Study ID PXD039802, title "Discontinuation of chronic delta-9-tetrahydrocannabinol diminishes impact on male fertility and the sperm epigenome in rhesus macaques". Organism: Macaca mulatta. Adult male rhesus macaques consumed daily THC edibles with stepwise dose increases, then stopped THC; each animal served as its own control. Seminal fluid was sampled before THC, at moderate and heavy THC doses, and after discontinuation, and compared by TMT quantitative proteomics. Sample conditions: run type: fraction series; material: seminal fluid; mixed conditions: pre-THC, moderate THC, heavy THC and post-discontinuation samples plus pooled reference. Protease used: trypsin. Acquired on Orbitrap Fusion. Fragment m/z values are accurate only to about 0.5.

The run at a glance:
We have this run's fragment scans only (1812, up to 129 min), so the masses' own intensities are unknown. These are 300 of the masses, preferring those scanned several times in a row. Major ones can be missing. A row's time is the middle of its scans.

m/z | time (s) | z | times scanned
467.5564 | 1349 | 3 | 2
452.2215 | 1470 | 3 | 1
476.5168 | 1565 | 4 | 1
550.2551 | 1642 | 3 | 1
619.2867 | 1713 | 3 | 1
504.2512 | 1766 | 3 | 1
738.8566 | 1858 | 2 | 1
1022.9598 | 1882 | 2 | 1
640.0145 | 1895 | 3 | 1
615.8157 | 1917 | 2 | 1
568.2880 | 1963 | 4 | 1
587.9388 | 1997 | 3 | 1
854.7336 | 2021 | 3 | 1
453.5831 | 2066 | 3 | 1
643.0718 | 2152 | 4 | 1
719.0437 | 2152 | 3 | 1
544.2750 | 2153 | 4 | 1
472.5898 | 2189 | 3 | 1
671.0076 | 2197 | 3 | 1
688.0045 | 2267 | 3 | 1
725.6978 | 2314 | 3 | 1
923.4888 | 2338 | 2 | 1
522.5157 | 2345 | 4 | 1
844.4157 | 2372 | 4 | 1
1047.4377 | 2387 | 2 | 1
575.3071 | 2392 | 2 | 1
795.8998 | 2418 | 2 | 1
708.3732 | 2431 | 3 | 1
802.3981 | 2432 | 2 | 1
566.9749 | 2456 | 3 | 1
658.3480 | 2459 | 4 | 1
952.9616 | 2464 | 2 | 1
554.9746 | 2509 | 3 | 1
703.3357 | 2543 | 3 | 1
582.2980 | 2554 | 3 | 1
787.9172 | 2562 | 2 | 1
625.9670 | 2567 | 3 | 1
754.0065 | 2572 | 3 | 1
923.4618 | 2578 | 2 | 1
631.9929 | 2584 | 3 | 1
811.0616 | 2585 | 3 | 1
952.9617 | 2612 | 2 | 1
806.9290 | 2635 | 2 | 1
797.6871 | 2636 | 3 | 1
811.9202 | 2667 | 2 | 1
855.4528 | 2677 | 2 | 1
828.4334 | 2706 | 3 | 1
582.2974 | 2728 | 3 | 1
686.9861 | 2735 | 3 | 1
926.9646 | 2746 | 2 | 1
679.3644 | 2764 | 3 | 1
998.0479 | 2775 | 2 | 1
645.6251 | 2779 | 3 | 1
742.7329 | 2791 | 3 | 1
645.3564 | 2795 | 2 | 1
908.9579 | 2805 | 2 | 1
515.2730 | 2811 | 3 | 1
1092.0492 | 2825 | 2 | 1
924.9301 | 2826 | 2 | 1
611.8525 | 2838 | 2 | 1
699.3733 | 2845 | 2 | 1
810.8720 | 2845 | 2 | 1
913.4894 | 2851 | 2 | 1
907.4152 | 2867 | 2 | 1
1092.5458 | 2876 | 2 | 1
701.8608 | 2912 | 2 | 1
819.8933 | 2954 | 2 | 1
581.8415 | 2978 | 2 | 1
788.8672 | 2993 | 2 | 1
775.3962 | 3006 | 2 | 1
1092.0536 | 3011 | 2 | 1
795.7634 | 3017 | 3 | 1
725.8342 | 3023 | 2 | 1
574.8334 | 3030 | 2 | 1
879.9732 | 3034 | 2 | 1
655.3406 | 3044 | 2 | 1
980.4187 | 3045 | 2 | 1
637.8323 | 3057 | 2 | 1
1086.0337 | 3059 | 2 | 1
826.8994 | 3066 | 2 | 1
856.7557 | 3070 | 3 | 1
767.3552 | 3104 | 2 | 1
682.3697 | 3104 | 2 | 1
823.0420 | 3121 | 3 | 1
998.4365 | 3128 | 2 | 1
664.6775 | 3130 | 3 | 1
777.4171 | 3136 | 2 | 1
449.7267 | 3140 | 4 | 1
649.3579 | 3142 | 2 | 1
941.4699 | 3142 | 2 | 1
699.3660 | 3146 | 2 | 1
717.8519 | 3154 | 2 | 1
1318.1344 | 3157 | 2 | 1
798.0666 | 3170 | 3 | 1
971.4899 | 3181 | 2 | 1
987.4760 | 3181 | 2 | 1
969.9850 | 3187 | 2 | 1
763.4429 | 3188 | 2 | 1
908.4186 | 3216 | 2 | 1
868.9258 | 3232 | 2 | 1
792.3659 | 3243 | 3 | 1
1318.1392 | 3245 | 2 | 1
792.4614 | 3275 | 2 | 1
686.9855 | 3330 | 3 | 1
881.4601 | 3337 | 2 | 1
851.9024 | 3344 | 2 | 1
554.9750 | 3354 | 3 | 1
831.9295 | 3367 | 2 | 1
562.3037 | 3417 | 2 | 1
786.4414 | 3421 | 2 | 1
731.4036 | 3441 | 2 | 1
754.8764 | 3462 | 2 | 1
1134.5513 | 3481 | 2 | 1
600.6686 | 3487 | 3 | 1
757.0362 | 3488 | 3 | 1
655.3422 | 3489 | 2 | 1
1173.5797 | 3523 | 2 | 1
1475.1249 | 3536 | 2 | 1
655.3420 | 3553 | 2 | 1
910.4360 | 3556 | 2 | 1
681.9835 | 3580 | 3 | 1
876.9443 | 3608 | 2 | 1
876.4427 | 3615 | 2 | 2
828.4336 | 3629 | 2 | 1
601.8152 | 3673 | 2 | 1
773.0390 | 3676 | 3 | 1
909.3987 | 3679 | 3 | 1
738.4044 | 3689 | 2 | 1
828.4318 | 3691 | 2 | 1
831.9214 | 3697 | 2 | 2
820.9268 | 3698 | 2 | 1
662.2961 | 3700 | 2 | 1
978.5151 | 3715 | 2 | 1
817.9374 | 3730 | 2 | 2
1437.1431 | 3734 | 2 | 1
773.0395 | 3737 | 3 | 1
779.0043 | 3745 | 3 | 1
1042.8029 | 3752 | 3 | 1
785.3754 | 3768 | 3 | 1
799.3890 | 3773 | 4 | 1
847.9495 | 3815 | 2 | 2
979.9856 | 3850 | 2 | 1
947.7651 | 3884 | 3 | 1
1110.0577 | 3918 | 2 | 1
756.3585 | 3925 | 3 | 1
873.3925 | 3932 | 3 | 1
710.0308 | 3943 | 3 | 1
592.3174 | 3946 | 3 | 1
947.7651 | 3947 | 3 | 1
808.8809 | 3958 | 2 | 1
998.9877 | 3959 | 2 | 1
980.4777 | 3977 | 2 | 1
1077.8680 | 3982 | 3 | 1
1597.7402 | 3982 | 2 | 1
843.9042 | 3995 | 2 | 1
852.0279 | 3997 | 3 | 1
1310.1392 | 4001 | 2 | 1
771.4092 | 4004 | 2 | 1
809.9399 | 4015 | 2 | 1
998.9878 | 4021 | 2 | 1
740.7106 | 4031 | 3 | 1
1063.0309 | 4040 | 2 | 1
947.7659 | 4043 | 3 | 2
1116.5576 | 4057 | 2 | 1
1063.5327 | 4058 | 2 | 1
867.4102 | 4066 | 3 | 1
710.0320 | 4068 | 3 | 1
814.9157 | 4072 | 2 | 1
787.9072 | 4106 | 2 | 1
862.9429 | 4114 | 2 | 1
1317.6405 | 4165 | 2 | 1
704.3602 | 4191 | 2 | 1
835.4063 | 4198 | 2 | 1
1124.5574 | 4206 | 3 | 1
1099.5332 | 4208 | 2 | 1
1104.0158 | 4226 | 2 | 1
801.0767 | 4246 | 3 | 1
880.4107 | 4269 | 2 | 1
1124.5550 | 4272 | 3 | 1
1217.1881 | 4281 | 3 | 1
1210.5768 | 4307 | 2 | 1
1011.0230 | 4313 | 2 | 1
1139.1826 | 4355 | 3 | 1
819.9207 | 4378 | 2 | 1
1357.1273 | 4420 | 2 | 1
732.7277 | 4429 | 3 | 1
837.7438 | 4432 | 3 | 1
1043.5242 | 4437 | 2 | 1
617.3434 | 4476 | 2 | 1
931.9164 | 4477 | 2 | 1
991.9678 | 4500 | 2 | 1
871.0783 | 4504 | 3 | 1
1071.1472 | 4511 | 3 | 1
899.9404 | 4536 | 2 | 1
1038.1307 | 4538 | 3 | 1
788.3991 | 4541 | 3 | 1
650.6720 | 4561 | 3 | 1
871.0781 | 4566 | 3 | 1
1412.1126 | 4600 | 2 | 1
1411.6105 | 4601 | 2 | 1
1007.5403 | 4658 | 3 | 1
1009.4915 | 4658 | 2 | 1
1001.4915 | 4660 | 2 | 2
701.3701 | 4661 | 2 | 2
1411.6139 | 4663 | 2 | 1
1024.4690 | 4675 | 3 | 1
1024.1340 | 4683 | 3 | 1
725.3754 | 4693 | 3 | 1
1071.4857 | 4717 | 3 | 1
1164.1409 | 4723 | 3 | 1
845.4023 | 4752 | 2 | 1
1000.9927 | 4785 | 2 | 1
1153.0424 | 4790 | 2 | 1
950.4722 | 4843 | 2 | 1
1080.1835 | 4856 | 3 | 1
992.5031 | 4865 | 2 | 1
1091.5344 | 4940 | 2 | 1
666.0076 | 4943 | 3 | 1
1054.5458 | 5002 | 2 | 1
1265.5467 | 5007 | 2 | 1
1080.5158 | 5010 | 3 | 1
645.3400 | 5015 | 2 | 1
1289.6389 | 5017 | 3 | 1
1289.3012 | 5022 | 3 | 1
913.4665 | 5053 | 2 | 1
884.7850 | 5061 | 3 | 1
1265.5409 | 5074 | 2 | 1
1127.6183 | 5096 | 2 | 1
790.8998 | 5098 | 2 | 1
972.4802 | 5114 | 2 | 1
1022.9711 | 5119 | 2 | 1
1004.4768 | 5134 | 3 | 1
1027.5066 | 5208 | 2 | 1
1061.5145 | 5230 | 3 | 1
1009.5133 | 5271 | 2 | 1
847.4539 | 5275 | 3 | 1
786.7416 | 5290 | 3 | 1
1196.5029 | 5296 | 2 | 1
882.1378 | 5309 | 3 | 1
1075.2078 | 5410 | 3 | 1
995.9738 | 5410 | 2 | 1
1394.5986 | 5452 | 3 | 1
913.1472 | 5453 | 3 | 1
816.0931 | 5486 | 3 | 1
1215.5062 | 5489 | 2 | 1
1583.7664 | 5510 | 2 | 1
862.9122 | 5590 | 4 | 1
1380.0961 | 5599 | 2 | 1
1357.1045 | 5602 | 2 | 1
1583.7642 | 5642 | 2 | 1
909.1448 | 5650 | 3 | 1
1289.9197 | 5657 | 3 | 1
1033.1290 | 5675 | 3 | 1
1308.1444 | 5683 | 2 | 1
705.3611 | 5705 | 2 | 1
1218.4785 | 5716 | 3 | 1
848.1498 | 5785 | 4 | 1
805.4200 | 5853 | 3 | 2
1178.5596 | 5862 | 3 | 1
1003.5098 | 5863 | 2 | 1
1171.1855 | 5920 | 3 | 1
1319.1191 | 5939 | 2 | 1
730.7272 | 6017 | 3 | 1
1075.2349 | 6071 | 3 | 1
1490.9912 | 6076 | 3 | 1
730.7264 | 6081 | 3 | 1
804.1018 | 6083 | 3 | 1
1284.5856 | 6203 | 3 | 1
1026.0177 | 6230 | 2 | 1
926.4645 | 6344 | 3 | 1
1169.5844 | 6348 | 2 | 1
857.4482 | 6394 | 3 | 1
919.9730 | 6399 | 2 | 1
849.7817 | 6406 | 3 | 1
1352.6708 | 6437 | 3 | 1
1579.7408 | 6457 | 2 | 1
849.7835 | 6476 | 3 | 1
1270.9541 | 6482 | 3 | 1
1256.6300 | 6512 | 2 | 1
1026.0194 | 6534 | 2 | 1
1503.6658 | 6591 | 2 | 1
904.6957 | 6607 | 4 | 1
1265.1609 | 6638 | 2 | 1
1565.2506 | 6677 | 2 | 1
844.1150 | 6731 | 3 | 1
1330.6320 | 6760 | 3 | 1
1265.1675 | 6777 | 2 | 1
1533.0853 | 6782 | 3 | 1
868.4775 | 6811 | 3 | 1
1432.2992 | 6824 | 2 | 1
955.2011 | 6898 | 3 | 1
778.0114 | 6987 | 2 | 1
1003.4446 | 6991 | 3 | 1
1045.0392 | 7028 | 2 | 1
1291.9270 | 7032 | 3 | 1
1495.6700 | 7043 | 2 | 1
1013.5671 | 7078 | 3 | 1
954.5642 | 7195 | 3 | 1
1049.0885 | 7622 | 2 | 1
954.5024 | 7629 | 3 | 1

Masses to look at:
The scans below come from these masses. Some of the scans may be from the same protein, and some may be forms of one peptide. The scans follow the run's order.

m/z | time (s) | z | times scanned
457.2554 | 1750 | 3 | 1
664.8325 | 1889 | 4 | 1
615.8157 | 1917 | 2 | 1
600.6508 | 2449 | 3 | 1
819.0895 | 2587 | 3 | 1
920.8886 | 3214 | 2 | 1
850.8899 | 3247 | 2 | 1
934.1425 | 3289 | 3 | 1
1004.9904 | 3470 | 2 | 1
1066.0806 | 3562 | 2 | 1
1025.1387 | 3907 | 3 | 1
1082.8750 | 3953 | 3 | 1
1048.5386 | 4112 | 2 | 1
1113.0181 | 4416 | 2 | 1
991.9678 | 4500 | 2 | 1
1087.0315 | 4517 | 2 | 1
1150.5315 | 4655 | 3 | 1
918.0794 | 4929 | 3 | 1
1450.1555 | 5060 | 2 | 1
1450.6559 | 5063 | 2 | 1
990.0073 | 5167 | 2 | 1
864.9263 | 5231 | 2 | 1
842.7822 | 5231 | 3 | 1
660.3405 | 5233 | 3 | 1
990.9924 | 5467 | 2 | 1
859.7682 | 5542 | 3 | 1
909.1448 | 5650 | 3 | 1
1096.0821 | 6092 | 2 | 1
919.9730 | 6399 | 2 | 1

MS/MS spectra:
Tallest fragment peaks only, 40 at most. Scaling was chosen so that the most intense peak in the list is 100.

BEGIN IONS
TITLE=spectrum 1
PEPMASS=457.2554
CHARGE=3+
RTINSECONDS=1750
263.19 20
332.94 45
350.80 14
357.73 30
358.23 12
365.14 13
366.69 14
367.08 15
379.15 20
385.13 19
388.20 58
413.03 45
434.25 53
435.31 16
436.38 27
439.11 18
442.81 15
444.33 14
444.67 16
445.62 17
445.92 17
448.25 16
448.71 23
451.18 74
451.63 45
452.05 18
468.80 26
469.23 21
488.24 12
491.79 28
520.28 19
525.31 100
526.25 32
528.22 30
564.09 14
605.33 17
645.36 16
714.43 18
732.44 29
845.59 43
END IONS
Candidate: [+304.2071]-EPNSLHGGVR
Assignment confidence: 99%
Protein: Aldose 1-epimerase (GALM, F7GQT3)
Fragment matches:
y5 525.31
p-H2O³⁺ 451.18
y4 388.20
b1 434.25
b5 845.59
y5 iso1 526.25
b4 732.44
b6²⁺ 491.79
y9²⁺ 468.80
y5²⁺ 263.19
b7²⁺ 520.28
b4-H2O 714.43
b3 645.36
b1 iso1 435.31

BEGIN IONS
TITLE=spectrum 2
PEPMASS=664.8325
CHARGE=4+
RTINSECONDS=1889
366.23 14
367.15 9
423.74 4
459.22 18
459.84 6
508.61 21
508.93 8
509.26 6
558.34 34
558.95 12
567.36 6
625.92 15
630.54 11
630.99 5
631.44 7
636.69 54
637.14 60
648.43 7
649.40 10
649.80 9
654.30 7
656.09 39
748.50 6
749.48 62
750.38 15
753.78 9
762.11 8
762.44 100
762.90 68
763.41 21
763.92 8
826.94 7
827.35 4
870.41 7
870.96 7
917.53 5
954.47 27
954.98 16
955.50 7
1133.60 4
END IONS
Candidate: [+304.2071]-GGAGTTPASEPTPPAPHEEHQQR
Assignment confidence: 60%
Competing matches: none of these (40%)
Protein: Calmin (CLMN, A0A1D5QQ41), if the peptide is right
Fragment matches:
y13²⁺ 762.44
b6 749.48
y17³⁺ 636.69
y17²⁺ 954.47
y13³⁺ 508.61
b8²⁺ 459.22
b6 iso1 750.38
b5 648.43
y15²⁺ 870.41
y14²⁺ 826.94
y11-H2O²⁺ 654.30
b8 917.53
b10 1133.60

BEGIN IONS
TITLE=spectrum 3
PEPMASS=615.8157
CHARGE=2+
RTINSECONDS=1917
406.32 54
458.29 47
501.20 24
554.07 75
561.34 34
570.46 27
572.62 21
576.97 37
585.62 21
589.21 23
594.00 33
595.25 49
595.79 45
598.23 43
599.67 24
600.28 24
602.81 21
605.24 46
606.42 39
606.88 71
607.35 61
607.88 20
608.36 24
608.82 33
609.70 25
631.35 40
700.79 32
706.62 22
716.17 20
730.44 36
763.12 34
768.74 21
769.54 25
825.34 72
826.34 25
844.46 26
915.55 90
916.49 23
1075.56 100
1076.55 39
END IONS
Candidate: [+304.2071]-TPGAVNAC[+57.0215]H
Assignment confidence: 99%
Protein: Lysozyme C (LYZ, P30201)
Fragment matches:
b8 1075.56
b7 915.55
y8 825.34
p-H2O²⁺ 606.88
b1 406.32
b4 631.35
b8 iso1 1076.55
b5 730.44
b6 844.46
y8 iso1 826.34
y4 501.20
y5 600.28
b7 iso1 916.49

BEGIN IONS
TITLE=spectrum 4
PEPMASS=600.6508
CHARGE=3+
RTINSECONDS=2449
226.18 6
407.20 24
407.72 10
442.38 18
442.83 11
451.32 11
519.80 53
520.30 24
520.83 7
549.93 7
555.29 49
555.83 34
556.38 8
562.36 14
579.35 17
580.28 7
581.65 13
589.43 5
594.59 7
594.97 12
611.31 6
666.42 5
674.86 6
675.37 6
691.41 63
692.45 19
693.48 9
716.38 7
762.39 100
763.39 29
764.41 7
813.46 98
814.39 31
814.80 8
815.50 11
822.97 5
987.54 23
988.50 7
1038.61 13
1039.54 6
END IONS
Candidate: [+304.2071]-QEEAPQPHYQLR
Assignment confidence: 99%
Protein: Extracellular matrix protein 1 (ECM1, A0A5K1UPK1)
Fragment matches:
b4 762.39
y6 or b11²⁺ 813.46
b3 691.41
y8²⁺ 519.80
y9²⁺ 555.29
b4 iso1 763.39
y6²⁺ 407.20
b6 987.54
b3 iso1 692.45
y4 579.35
b2 562.36
y8 1038.61
p-H2O³⁺ 594.97
b6 iso1 988.50
y4 iso1 580.28
y5 716.38
y8 iso1 1039.54
y11-H2O²⁺ 675.37

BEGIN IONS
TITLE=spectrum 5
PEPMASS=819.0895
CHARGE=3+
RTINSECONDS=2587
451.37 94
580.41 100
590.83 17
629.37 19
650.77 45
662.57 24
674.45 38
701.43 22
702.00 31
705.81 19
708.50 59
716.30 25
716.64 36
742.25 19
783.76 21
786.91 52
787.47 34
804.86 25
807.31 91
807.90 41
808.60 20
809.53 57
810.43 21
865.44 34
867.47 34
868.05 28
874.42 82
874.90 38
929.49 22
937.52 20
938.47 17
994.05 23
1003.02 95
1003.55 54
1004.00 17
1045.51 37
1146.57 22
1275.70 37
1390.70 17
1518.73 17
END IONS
Candidate: [+304.2071]-QIQDQQTEDQQTQEK[+304.2071]
Assignment confidence: 99%
Protein: Membrane spanning 4-domains A14 (MS4A14, F6Q9P2)
Fragment matches:
y2 580.41
b14²⁺ 1003.02
y1 451.37
b12²⁺ 874.42
y3 708.50
y4 809.53
b3 674.45
b8 1275.70
b6 1045.51
b12-H2O²⁺ 865.44
b14-H2O²⁺ 994.05
b13-H2O²⁺ 929.49
b7 1146.57
y4 iso1 810.43
y5 937.52
b8-H2O²⁺ 629.37
y9²⁺ 705.81
y7²⁺ 590.83
b9 1390.70
b10 1518.73

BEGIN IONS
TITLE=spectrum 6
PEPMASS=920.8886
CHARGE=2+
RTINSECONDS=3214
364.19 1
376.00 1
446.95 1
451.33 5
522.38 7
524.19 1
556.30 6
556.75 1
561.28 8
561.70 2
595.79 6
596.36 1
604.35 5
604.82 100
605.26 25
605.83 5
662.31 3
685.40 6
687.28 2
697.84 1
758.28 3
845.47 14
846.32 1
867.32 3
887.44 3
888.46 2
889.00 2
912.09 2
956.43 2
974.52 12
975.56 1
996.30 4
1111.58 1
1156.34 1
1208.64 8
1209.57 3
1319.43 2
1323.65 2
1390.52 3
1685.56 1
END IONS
Candidate: no reliable match

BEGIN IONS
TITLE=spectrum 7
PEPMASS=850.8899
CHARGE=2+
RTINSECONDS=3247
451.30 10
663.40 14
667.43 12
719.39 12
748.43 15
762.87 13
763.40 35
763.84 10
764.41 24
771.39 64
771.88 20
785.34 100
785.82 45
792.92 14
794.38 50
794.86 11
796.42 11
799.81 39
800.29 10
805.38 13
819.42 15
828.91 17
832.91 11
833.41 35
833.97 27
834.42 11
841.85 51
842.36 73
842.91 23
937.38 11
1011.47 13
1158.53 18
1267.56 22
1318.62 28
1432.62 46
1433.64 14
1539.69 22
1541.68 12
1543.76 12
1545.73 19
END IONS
Candidate: [+304.2071]-ETQTSC[+57.0215]FC[+57.0215]NHL
Assignment confidence: 99%
Protein: Adhesion G-protein coupled receptor G1 (ADGRG1, Q50DM8)
Fragment matches:
b10²⁺ 785.34
p-H2O²⁺ 842.36
b9 1432.62
b5-H2O 833.41
b8 1318.62
b4 764.41
y10 1267.56
b7 1158.53
b9 iso1 1433.64
b3 663.40
b6 1011.47
a10 1541.68
y7 937.38

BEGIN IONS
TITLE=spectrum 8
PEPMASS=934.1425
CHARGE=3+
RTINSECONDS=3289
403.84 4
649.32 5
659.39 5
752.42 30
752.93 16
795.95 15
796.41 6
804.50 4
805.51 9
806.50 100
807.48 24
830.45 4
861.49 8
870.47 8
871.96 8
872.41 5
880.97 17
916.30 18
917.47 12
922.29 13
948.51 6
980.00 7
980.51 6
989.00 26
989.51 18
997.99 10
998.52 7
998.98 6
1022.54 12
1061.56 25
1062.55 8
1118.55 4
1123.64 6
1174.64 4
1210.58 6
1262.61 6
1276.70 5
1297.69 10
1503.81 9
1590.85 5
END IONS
Candidate: [+304.2071]-GQGEQGSIGGTNISSTSEPK[+304.2071]EE
Assignment confidence: 99%
Protein: Extracellular matrix protein 1 (ECM1, A0A5K1UPK1)
Fragment matches:
y4 806.50
b13²⁺ 752.42
b18-H2O²⁺ 989.00
b8 1061.56
y4 iso1 807.48
b16-H2O²⁺ 880.97
b14²⁺ 795.95
y6 1022.54
y9 1297.69
b18²⁺ 997.99
b13 1503.81
b8 iso1 1062.55
y14²⁺ 870.47
b6 861.49
y7 1123.64
y8 1210.58
b20²⁺ 1262.61
b7 948.51
b4-NH3 659.39
y9²⁺ 649.32
b11 1276.70
b14 1590.85
b5 804.50
y4²⁺ 403.84
b15-H2O²⁺ 830.45

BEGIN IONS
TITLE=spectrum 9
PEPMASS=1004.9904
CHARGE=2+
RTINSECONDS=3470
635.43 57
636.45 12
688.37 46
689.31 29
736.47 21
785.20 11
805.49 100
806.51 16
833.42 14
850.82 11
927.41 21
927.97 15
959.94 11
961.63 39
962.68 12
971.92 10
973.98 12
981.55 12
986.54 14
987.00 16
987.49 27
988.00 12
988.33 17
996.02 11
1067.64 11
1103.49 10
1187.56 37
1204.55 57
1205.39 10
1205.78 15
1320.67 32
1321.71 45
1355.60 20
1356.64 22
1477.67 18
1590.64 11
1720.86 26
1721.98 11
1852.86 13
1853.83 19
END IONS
Candidate: [+304.2071]-NLGTN[+0.9840]QC[+57.0215]LDVGENNR
Assignment confidence: 65%
Competing matches: none of these (35%)
Protein: Polypeptide N-acetylgalactosaminyltransferase (GALNT6, F7FDF4), if the peptide is right
Fragment matches:
b5 805.49
y10 1204.55
y6 688.37
b9 1321.71
y10-NH3 1187.56
b13 1720.86
y13 1477.67
b5 iso1 806.51
y14 1590.64
p-H2O²⁺ 996.02
b13 iso1 1721.98
y10 iso1 1205.39

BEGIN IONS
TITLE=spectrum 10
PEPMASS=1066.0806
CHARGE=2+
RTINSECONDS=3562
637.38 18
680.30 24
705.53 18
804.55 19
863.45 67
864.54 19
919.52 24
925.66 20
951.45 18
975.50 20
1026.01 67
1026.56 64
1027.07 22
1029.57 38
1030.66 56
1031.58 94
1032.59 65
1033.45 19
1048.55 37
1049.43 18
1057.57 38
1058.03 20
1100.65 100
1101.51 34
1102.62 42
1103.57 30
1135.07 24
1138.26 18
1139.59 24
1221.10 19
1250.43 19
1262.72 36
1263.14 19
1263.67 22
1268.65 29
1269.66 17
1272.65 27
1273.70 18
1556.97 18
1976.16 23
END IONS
Candidate: [+304.2071]-AEAGPEGIAPAPEGEK[+304.2071]
Assignment confidence: 90%
Protein: Hypoxia up-regulated protein 1 (HYOU1, H9Z4E0)
Fragment matches:
b9 1100.65
y7 1031.58
y5 863.45
y7 iso1 1032.59
y8 1102.62
p-H2O²⁺ 1057.57
b8 1029.57
b9 iso1 1101.51
y8 iso1 1103.57
b11 1268.65
y10 1272.65
p-NH3²⁺ 1058.03
y5 iso1 864.54
y10 iso1 1273.70
y3 637.38
b11 iso1 1269.66

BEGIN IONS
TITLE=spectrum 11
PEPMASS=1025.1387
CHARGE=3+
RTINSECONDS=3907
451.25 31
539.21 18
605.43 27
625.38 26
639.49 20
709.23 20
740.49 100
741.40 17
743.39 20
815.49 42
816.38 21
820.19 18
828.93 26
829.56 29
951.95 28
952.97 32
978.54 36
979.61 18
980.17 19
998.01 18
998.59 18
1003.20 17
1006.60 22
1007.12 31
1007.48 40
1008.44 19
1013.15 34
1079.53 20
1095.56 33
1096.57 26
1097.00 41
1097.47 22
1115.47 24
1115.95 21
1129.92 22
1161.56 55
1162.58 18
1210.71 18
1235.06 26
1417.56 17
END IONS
Candidate: [+304.2071]-GNEPIYTSTQEDC[+57.0215]IN[+0.9840]SC[+57.0215]C[+57.0215]STK[+304.2071]
Assignment confidence: 85%
Competing matches: none of these (15%)
Protein: MANSC domain containing 1 (MANSC1, A0A1D5R7E9)
Fragment matches:
y7 1161.56
b5 815.49
b6 978.54
y1 451.25
b3 605.43
y18²⁺ 1235.06
y16²⁺ 1129.92
b5 iso1 816.38
y3 639.49
b7 1079.53
b6 iso1 979.61
y14²⁺ 998.01
y7 iso1 1162.58
y9-NH3 1417.56

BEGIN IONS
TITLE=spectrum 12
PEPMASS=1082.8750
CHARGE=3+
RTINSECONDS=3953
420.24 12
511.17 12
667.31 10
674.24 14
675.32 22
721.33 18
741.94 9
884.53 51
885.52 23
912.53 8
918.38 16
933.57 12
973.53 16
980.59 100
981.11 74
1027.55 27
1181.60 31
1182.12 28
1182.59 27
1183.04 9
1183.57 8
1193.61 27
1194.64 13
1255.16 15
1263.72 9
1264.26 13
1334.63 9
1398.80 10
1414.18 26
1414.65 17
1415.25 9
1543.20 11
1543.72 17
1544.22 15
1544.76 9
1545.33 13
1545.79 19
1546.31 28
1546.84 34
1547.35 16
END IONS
Candidate: [+304.2071]-DGEDQTQDTELVETRPAGDGTFQ[+0.9840]K[+304.2071]
Assignment confidence: 30%
Competing matches: none of these (70%)
Protein: MHC class I antigen (Mamu-B, A9XN42), if the peptide is right
Fragment matches:
b19²⁺ 1181.60
b8 1193.61
y16²⁺ 1027.55
y23²⁺ 1414.18
b4 721.33
b8 iso1 1194.64
b1 420.24
b14²⁺ or b6-NH3 933.57
b23²⁺ 1398.80
y20²⁺ 1263.72
y11²⁺ 741.94
y14²⁺ 912.53

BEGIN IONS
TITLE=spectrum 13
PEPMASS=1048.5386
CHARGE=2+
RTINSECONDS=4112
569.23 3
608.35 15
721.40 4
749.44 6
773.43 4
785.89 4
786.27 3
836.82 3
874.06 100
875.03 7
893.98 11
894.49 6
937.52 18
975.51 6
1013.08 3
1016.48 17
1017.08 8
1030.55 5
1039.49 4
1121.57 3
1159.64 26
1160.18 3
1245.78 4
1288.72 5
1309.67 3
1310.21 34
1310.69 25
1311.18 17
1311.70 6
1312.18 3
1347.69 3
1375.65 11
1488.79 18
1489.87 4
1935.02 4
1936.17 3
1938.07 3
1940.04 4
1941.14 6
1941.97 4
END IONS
Candidate: [+304.2071]-TSDISEPSPESSILSSR
Assignment confidence: 90%
Protein: Calmin (CLMN, A0A1D5QQ41)
Fragment matches:
y11 1159.64
b6 937.52
y14 1488.79
b7-H2O 1016.48
b3 608.35
y13 1375.65
y9 975.51
y7 749.44
y12 1288.72
p-H2O²⁺ 1039.49
y14 iso1 1489.87
b4 721.40
b10 1347.69
b8 1121.57

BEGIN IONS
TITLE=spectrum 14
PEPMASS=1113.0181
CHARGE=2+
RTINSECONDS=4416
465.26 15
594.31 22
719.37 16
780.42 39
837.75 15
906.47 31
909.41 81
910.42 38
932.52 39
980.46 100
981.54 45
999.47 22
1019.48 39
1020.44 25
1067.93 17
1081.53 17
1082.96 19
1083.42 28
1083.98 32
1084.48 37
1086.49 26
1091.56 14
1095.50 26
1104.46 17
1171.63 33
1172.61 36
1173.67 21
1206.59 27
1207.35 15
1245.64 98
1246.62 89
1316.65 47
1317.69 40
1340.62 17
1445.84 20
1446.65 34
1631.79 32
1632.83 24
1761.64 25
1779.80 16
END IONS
Candidate: [+304.2071]-C[+57.0215]EWEAPEGC[+57.0215]EQVLTGR
Assignment confidence: 90%
Protein: Complement component 4 binding protein alpha (C4BPA, A0A1D5Q9A4)
Fragment matches:
b5 980.46
y11 1245.64
y11 iso1 1246.62
b4 909.41
y12 1316.65
b5 iso1 981.54
y12 iso1 1317.69
y9 1019.48
b3 780.42
b4 iso1 910.42
y14 1631.79
b7 1206.59
y9 iso1 1020.44
b12-H2O 1761.64
y14 iso1 1632.83
b2 594.31
y13 1445.84
b12 1779.80
b1 465.26

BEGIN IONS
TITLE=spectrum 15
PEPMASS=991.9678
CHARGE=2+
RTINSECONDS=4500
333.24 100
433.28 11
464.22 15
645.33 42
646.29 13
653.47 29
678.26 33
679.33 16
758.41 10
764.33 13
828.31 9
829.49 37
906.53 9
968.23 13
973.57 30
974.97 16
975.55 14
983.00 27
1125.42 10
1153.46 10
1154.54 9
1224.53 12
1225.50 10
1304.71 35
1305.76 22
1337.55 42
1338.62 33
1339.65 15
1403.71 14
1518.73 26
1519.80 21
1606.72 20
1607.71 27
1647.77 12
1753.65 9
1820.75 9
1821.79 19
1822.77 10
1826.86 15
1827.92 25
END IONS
Candidate: [+304.2071]-AGPDLASC[+57.0215]LDVDEC[+57.0215]R with an M+1 precursor
Assignment confidence: 99%
Protein: Latent-transforming growth factor beta-binding protein 4 (LTBP4, F7H9U3)
Fragment matches:
y11 1337.55
b4 645.33
b6 829.49
b10 1304.71
y5 678.26
y11 iso1 1338.62
b12 1518.73
b10 iso1 1305.76
b12 iso1 1519.80
y14 1606.72
y5 iso1 679.33
y3 464.22
b11 1403.71
b4 iso1 646.29
b13 1647.77
y10 1224.53
b2 433.28
y9 1153.46
b5 758.41
y10 iso1 1225.50
y7 906.53
y9 iso1 1154.54

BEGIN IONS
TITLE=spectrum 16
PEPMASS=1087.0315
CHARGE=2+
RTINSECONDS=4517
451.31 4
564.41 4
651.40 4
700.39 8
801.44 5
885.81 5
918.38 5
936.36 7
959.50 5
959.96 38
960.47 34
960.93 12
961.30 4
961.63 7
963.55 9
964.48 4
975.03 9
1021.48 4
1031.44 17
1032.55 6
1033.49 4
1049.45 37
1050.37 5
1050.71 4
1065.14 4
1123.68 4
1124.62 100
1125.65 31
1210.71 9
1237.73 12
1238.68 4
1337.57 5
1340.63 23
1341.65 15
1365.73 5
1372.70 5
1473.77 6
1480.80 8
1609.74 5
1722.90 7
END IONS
Candidate: YADLTEDQLPSC[+57.0215]ESLK[+304.2071]
Assignment confidence: 90%
Protein: Phosphoglycerate mutase (PGAM1, F7GGM3)
Fragment matches:
y7 1124.62
b9 1049.45
y7 iso1 1125.65
b9-H2O 1031.44
y8 1237.73
y10 1480.80
b8 936.36
b15 1722.90
b9 iso1 1050.37
b8-H2O 918.38
y9 1365.73
y2 564.41
a9 1021.48
y3 651.40
y1 451.31
y8 iso1 1238.68

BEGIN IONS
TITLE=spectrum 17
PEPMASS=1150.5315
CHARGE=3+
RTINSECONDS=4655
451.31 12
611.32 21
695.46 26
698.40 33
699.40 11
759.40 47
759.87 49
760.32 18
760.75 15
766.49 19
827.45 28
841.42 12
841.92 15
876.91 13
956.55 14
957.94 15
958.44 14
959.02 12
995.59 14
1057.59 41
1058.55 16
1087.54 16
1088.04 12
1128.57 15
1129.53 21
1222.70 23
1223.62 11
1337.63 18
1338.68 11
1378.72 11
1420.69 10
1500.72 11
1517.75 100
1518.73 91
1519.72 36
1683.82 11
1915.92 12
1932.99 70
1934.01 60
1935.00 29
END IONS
Candidate: no confident match

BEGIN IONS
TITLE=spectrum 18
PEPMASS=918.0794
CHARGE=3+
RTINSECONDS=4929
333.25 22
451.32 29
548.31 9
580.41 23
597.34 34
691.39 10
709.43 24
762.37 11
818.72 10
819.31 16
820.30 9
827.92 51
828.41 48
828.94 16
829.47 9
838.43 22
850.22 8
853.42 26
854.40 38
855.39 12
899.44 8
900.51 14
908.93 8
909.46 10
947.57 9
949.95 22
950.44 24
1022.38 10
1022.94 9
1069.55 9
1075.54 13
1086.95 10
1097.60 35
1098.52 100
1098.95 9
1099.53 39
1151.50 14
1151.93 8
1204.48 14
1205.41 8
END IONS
Candidate: [+304.2071]-C[+57.0215]C[+57.0215]DLPFPEQ[+0.9840]AC[+57.0215]C[+57.0215]AEEEK[+304.2071]
Assignment confidence: 80%
Competing matches: none of these (20%)
Protein: Extracellular matrix protein 1 (ECM1, A0A5K1UPK1), if the peptide is right
Fragment matches:
y11²⁺ 827.92
b6 1097.60
a2 597.34
y1 451.32
b4 853.42
b5 or y13²⁺ 950.44
y3 709.43
y2 580.41
y4 838.43
b16²⁺ 1151.50
b10²⁺ 762.37
b15²⁺ 1086.95
y3-H2O 691.39
b14²⁺ 1022.38
y5 909.46
y6 1069.55

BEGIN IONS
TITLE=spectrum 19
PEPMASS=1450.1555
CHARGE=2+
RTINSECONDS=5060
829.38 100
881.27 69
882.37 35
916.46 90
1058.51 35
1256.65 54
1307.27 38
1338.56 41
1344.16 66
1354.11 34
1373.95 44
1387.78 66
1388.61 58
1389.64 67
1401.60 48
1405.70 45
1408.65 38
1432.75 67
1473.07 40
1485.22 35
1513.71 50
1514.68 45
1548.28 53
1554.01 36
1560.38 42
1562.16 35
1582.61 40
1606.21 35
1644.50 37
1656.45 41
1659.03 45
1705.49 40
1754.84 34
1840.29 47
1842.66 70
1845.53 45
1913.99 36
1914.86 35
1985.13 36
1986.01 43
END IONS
Candidate: [+304.2071]-MAC[+57.0215]VDINEC[+57.0215]DEAEAASPLC[+57.0215]VNAR
Assignment confidence: 60%
Competing matches: none of these (40%)
Protein: Latent-transforming growth factor beta-binding protein 4 (LTBP4, F7H9U3), if the peptide is right
Fragment matches:
y7 829.38
y8 916.46
b5 881.27
y13 1387.78
y13 iso1 1388.61
b5 iso1 882.37
y10 1058.51

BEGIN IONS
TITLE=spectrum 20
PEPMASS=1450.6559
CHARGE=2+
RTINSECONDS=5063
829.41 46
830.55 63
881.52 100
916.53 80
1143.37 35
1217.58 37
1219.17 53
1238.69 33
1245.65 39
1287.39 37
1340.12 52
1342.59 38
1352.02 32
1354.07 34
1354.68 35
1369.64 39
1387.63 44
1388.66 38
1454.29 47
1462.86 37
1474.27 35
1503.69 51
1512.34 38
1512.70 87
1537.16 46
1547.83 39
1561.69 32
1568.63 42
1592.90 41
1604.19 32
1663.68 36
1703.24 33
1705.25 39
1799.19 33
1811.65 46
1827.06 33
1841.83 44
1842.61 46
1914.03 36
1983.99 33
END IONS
Candidate: [+304.2071]-MAC[+57.0215]VDINEC[+57.0215]DEAEAASPLC[+57.0215]VNAR with an M+1 precursor
Assignment confidence: 60%
Competing matches: none of these (40%)
Protein: Latent-transforming growth factor beta-binding protein 4 (LTBP4, F7H9U3), if the peptide is right
Fragment matches:
b5 881.52
b10 1512.70
y8 916.53
y7 829.41
b13 1841.83
y13 1387.63
y13 iso1 1388.66
b15 1983.99

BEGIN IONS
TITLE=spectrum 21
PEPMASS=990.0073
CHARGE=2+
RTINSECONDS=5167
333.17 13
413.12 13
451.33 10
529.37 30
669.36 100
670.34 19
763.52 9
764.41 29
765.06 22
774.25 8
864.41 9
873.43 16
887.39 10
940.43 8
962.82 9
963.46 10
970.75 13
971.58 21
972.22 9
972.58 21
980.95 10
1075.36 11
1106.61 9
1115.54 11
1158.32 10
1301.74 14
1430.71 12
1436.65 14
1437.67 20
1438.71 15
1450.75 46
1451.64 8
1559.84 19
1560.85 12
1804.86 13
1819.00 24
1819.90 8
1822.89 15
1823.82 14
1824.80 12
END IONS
Candidate: [+304.2071]-DEEWELTQDQLIR
Assignment confidence: 99%
Protein: Polypeptide N-acetylgalactosaminyltransferase (GALNT6, F7FDF4)
Fragment matches:
b9 1450.75
y4 529.37
y12 1559.84
y7 873.43
y10 1301.74
b12 1804.86
y11 1430.71
y12 iso1 1560.85
y9 1115.54
p-H2O²⁺ 980.95
b6 1106.61
b4 864.41
b9 iso1 1451.64

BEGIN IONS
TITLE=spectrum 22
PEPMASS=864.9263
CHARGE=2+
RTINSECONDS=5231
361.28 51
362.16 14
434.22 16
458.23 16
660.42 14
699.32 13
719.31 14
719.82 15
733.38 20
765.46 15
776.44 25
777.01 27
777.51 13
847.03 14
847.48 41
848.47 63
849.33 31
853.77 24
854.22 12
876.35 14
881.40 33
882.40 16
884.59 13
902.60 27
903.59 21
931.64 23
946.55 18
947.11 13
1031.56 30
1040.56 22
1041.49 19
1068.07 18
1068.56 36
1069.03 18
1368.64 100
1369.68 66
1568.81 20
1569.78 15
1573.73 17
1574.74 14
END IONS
Candidate: [+304.2071]-EVAEDIYEDWR
Assignment confidence: 90%
Protein: Phospholipid-transporting ATPase (ATP8B3, A0A1D5QUF3)
Fragment matches:
b9 1368.64
b9 iso1 1369.68
b5 848.47
y2 361.28
y6 881.40
b5 iso1 849.33
b4 733.38
y6 iso1 882.40
y3-H2O 458.23
b1 434.22
y2 iso1 362.16

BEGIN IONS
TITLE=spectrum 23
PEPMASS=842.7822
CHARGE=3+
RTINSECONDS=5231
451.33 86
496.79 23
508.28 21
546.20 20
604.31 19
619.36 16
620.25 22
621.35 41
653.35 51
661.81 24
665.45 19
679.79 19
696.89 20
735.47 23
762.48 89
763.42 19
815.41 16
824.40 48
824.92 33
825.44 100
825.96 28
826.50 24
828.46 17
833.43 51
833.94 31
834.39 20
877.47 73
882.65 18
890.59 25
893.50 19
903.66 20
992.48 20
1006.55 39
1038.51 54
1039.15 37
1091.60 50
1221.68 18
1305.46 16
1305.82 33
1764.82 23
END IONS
Candidate: [+304.2071]-EVTC[+57.0215]VVVDVSQEDPDVK[+304.2071]
Assignment confidence: 99%
Protein: IGHG1*03 (IGHG1, A0AA48P936)
Fragment matches:
b12²⁺ 825.44
y4 762.48
y1 451.33
y5 877.47
b16²⁺ 1038.51
b9²⁺ 653.35
b7 1091.60
y6 1006.55
b9 1305.82
b13 1764.82
b6²⁺ 496.79
b10²⁺ 696.89
b6 992.48
b5 893.50
y3 665.45
b8²⁺ 604.31
y4 iso1 763.42
y8 1221.68

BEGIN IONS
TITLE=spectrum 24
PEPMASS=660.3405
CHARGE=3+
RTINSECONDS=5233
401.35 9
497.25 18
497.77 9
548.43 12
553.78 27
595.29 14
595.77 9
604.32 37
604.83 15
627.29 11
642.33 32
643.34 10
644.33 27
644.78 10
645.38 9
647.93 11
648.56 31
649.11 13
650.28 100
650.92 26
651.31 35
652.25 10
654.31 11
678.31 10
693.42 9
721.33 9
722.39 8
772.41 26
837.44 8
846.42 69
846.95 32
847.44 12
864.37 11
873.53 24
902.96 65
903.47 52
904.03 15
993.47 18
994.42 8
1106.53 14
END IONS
Same neutral mass as scan 21, in a different charge state. The peaks in common include scan 21's b4, b6 and y7.
Candidate: [+304.2071]-DEEWELTQDQLIR
Assignment confidence: 99%
Protein: Polypeptide N-acetylgalactosaminyltransferase (GALNT6, F7FDF4)
Fragment matches:
a3 650.28
b11²⁺ or b4-H2O 846.42
b12²⁺ 902.96
b7²⁺ 604.32
y10-H2O²⁺ 642.33
y5 644.33
b6²⁺ 553.78
y6 772.41
y7 873.53
b5 993.47
b6 1106.53
b7-H2O²⁺ 595.29
p-H2O³⁺ 654.31
b4 864.37
y5-NH3 627.29
b3 678.31
y3 401.35
b5 iso1 994.42
b11-H2O²⁺ 837.44

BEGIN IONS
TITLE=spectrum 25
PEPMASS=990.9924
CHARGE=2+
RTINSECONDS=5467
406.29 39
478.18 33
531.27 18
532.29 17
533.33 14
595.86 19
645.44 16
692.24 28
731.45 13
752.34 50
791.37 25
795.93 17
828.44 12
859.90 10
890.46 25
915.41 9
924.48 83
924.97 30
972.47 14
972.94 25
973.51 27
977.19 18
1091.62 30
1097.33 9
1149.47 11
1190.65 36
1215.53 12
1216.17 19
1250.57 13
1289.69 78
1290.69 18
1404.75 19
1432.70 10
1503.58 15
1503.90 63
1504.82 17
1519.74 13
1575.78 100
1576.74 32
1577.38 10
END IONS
Candidate: [+304.2071]-TPEVTC[+57.0215]VVVDVSQED
Assignment confidence: 99%
Protein: IGHG1*03 (IGHG1, A0AA48P936)
Fragment matches:
y14 1575.78
b9 1289.69
b11 1503.90
b1 406.29
b8 1190.65
y4 478.18
y14 iso1 1576.74
b7 1091.62
y6 692.24
y8 890.46
y7 791.37
b10 1404.75
b9 iso1 1290.69
b11 iso1 1504.82
y9-NH3 972.47
b4 731.45
y11 1250.57
y10 1149.47

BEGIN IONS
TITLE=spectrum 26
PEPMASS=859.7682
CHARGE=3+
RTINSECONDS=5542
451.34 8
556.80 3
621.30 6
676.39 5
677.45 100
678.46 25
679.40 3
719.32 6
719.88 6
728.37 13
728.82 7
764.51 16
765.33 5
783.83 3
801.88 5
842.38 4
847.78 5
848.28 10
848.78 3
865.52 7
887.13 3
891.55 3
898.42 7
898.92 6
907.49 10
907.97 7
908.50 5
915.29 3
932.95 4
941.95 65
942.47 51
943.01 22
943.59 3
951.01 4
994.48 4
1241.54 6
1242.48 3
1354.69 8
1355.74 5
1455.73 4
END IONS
Candidate: [+304.2071]-MFAEEEAELTQETSPEK[+304.2071]
Assignment confidence: 99%
Protein: Nucleotide exchange factor SIL1 (SIL1, A0A1D5Q250)
Fragment matches:
y3 677.45
b14-H2O²⁺ 941.95
y3 iso1 678.46
y4 764.51
b10²⁺ 728.37
b13²⁺ 907.49
b12-H2O²⁺ or b12-NH3²⁺ 848.28
b9 1354.69
y1 451.34
y5 865.52
b8 1241.54
b10-H2O²⁺ 719.32
b8²⁺ 621.30
b9 iso1 1355.74
y6 994.48
b10 1455.73
b14²⁺ 951.01
b8 iso1 1242.48

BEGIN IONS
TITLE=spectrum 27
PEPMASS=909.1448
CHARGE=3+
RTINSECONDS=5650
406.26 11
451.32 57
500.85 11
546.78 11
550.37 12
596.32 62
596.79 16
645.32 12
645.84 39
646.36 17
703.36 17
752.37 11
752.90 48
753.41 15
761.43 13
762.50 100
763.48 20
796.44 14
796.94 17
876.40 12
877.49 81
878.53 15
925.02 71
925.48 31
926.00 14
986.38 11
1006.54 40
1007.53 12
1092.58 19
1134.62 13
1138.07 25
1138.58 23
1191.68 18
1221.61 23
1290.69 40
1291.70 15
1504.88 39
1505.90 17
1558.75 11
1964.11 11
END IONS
Candidate: unassigned

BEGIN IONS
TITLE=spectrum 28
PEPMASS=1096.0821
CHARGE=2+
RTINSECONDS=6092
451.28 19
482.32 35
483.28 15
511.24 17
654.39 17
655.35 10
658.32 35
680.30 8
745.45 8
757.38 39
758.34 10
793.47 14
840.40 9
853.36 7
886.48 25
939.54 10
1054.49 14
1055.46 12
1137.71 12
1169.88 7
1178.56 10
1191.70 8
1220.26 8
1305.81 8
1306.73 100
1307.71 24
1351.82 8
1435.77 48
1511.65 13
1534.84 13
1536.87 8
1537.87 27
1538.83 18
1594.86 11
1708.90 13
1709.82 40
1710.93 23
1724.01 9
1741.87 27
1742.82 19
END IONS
Candidate: no reliable match

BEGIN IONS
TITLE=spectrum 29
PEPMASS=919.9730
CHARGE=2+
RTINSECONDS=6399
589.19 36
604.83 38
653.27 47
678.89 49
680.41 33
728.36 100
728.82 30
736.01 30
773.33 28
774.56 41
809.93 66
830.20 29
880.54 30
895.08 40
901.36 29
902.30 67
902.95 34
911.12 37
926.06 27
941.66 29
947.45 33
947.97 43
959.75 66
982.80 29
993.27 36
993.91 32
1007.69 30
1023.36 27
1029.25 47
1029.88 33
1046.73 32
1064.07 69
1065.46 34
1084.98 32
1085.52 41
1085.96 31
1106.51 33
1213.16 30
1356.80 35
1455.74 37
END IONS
Candidate: [+304.2071]-VLGAEPQDEIVYDS
Assignment confidence: 60%
Competing matches: none of these (40%)
Protein: Sc328 (LOC574167, Q6KG51), if the peptide is right
Fragment matches:
b5 774.56
p-H2O²⁺ 911.12
b11 1455.74
b10 1356.80
y9 1065.46

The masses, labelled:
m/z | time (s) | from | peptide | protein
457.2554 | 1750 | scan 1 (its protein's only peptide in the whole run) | [+304.2071]-EPNSLHGGVR | GALM (rests on one peptide)
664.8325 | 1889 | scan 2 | [+304.2071]-GGAGTTPASEPTPPAPHEEHQQR (uncertain) | CLMN, if the peptide is right
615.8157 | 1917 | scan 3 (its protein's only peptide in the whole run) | [+304.2071]-TPGAVNAC[+57.0215]H | LYZ (rests on one peptide)
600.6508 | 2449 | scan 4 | [+304.2071]-QEEAPQPHYQLR | ECM1
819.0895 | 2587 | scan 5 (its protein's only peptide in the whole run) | [+304.2071]-QIQDQQTEDQQTQEK[+304.2071] | MS4A14 (rests on one peptide)
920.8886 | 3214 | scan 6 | unknown | -
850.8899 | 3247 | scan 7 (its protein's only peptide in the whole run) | [+304.2071]-ETQTSC[+57.0215]FC[+57.0215]NHL | ADGRG1 (rests on one peptide)
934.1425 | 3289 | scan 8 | [+304.2071]-GQGEQGSIGGTNISSTSEPK[+304.2071]EE | ECM1
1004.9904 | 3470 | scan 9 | [+304.2071]-NLGTN[+0.9840]QC[+57.0215]LDVGENNR (uncertain) | GALNT6, if the peptide is right
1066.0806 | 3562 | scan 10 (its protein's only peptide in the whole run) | [+304.2071]-AEAGPEGIAPAPEGEK[+304.2071] | HYOU1 (rests on one peptide)
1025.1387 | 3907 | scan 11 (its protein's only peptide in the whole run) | [+304.2071]-GNEPIYTSTQEDC[+57.0215]IN[+0.9840]SC[+57.0215]C[+57.0215]STK[+304.2071] | MANSC1 (rests on one peptide)
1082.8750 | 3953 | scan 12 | [+304.2071]-DGEDQTQDTELVETRPAGDGTFQ[+0.9840]K[+304.2071] (only a guess) | Mamu-B, if the peptide is right
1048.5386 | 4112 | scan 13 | [+304.2071]-TSDISEPSPESSILSSR | CLMN
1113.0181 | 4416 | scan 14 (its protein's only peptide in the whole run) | [+304.2071]-C[+57.0215]EWEAPEGC[+57.0215]EQVLTGR | C4BPA (rests on one peptide)
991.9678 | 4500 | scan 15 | [+304.2071]-AGPDLASC[+57.0215]LDVDEC[+57.0215]R with an M+1 precursor | LTBP4
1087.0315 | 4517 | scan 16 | YADLTEDQLPSC[+57.0215]ESLK[+304.2071] | PGAM1
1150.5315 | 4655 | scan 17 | unknown | -
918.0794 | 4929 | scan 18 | [+304.2071]-C[+57.0215]C[+57.0215]DLPFPEQ[+0.9840]AC[+57.0215]C[+57.0215]AEEEK[+304.2071] (uncertain) | ECM1, if the peptide is right
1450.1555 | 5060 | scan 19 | [+304.2071]-MAC[+57.0215]VDINEC[+57.0215]DEAEAASPLC[+57.0215]VNAR (uncertain) | LTBP4, if the peptide is right
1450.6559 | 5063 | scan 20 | [+304.2071]-MAC[+57.0215]VDINEC[+57.0215]DEAEAASPLC[+57.0215]VNAR with an M+1 precursor (uncertain) | LTBP4, if the peptide is right
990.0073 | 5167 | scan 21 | [+304.2071]-DEEWELTQDQLIR | GALNT6
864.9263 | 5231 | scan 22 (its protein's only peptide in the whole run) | [+304.2071]-EVAEDIYEDWR | ATP8B3 (rests on one peptide)
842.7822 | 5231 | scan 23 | [+304.2071]-EVTC[+57.0215]VVVDVSQEDPDVK[+304.2071] | IGHG1
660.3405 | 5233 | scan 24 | [+304.2071]-DEEWELTQDQLIR | GALNT6
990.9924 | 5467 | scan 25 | [+304.2071]-TPEVTC[+57.0215]VVVDVSQED | IGHG1
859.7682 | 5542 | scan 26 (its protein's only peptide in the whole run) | [+304.2071]-MFAEEEAELTQETSPEK[+304.2071] | SIL1 (rests on one peptide)
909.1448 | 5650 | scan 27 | unknown | -
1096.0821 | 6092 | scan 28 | unknown | -
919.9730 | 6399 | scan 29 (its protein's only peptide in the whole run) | [+304.2071]-VLGAEPQDEIVYDS (uncertain) | Sc328 (Q6KG51), if the peptide is right (rests on one peptide)

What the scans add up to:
- Scans 4 and 8: 2 peptides of Extracellular matrix protein 1 (ECM1, A0A5K1UPK1). These scans cover residues 298-309 and 546-567 of its 567 residues. Scan 18 may belong here too.
- Scans 23 and 25: 2 peptides of IGHG1*03 (IGHG1, A0AA48P936). These scans cover residues 141-159 of its 332 residues.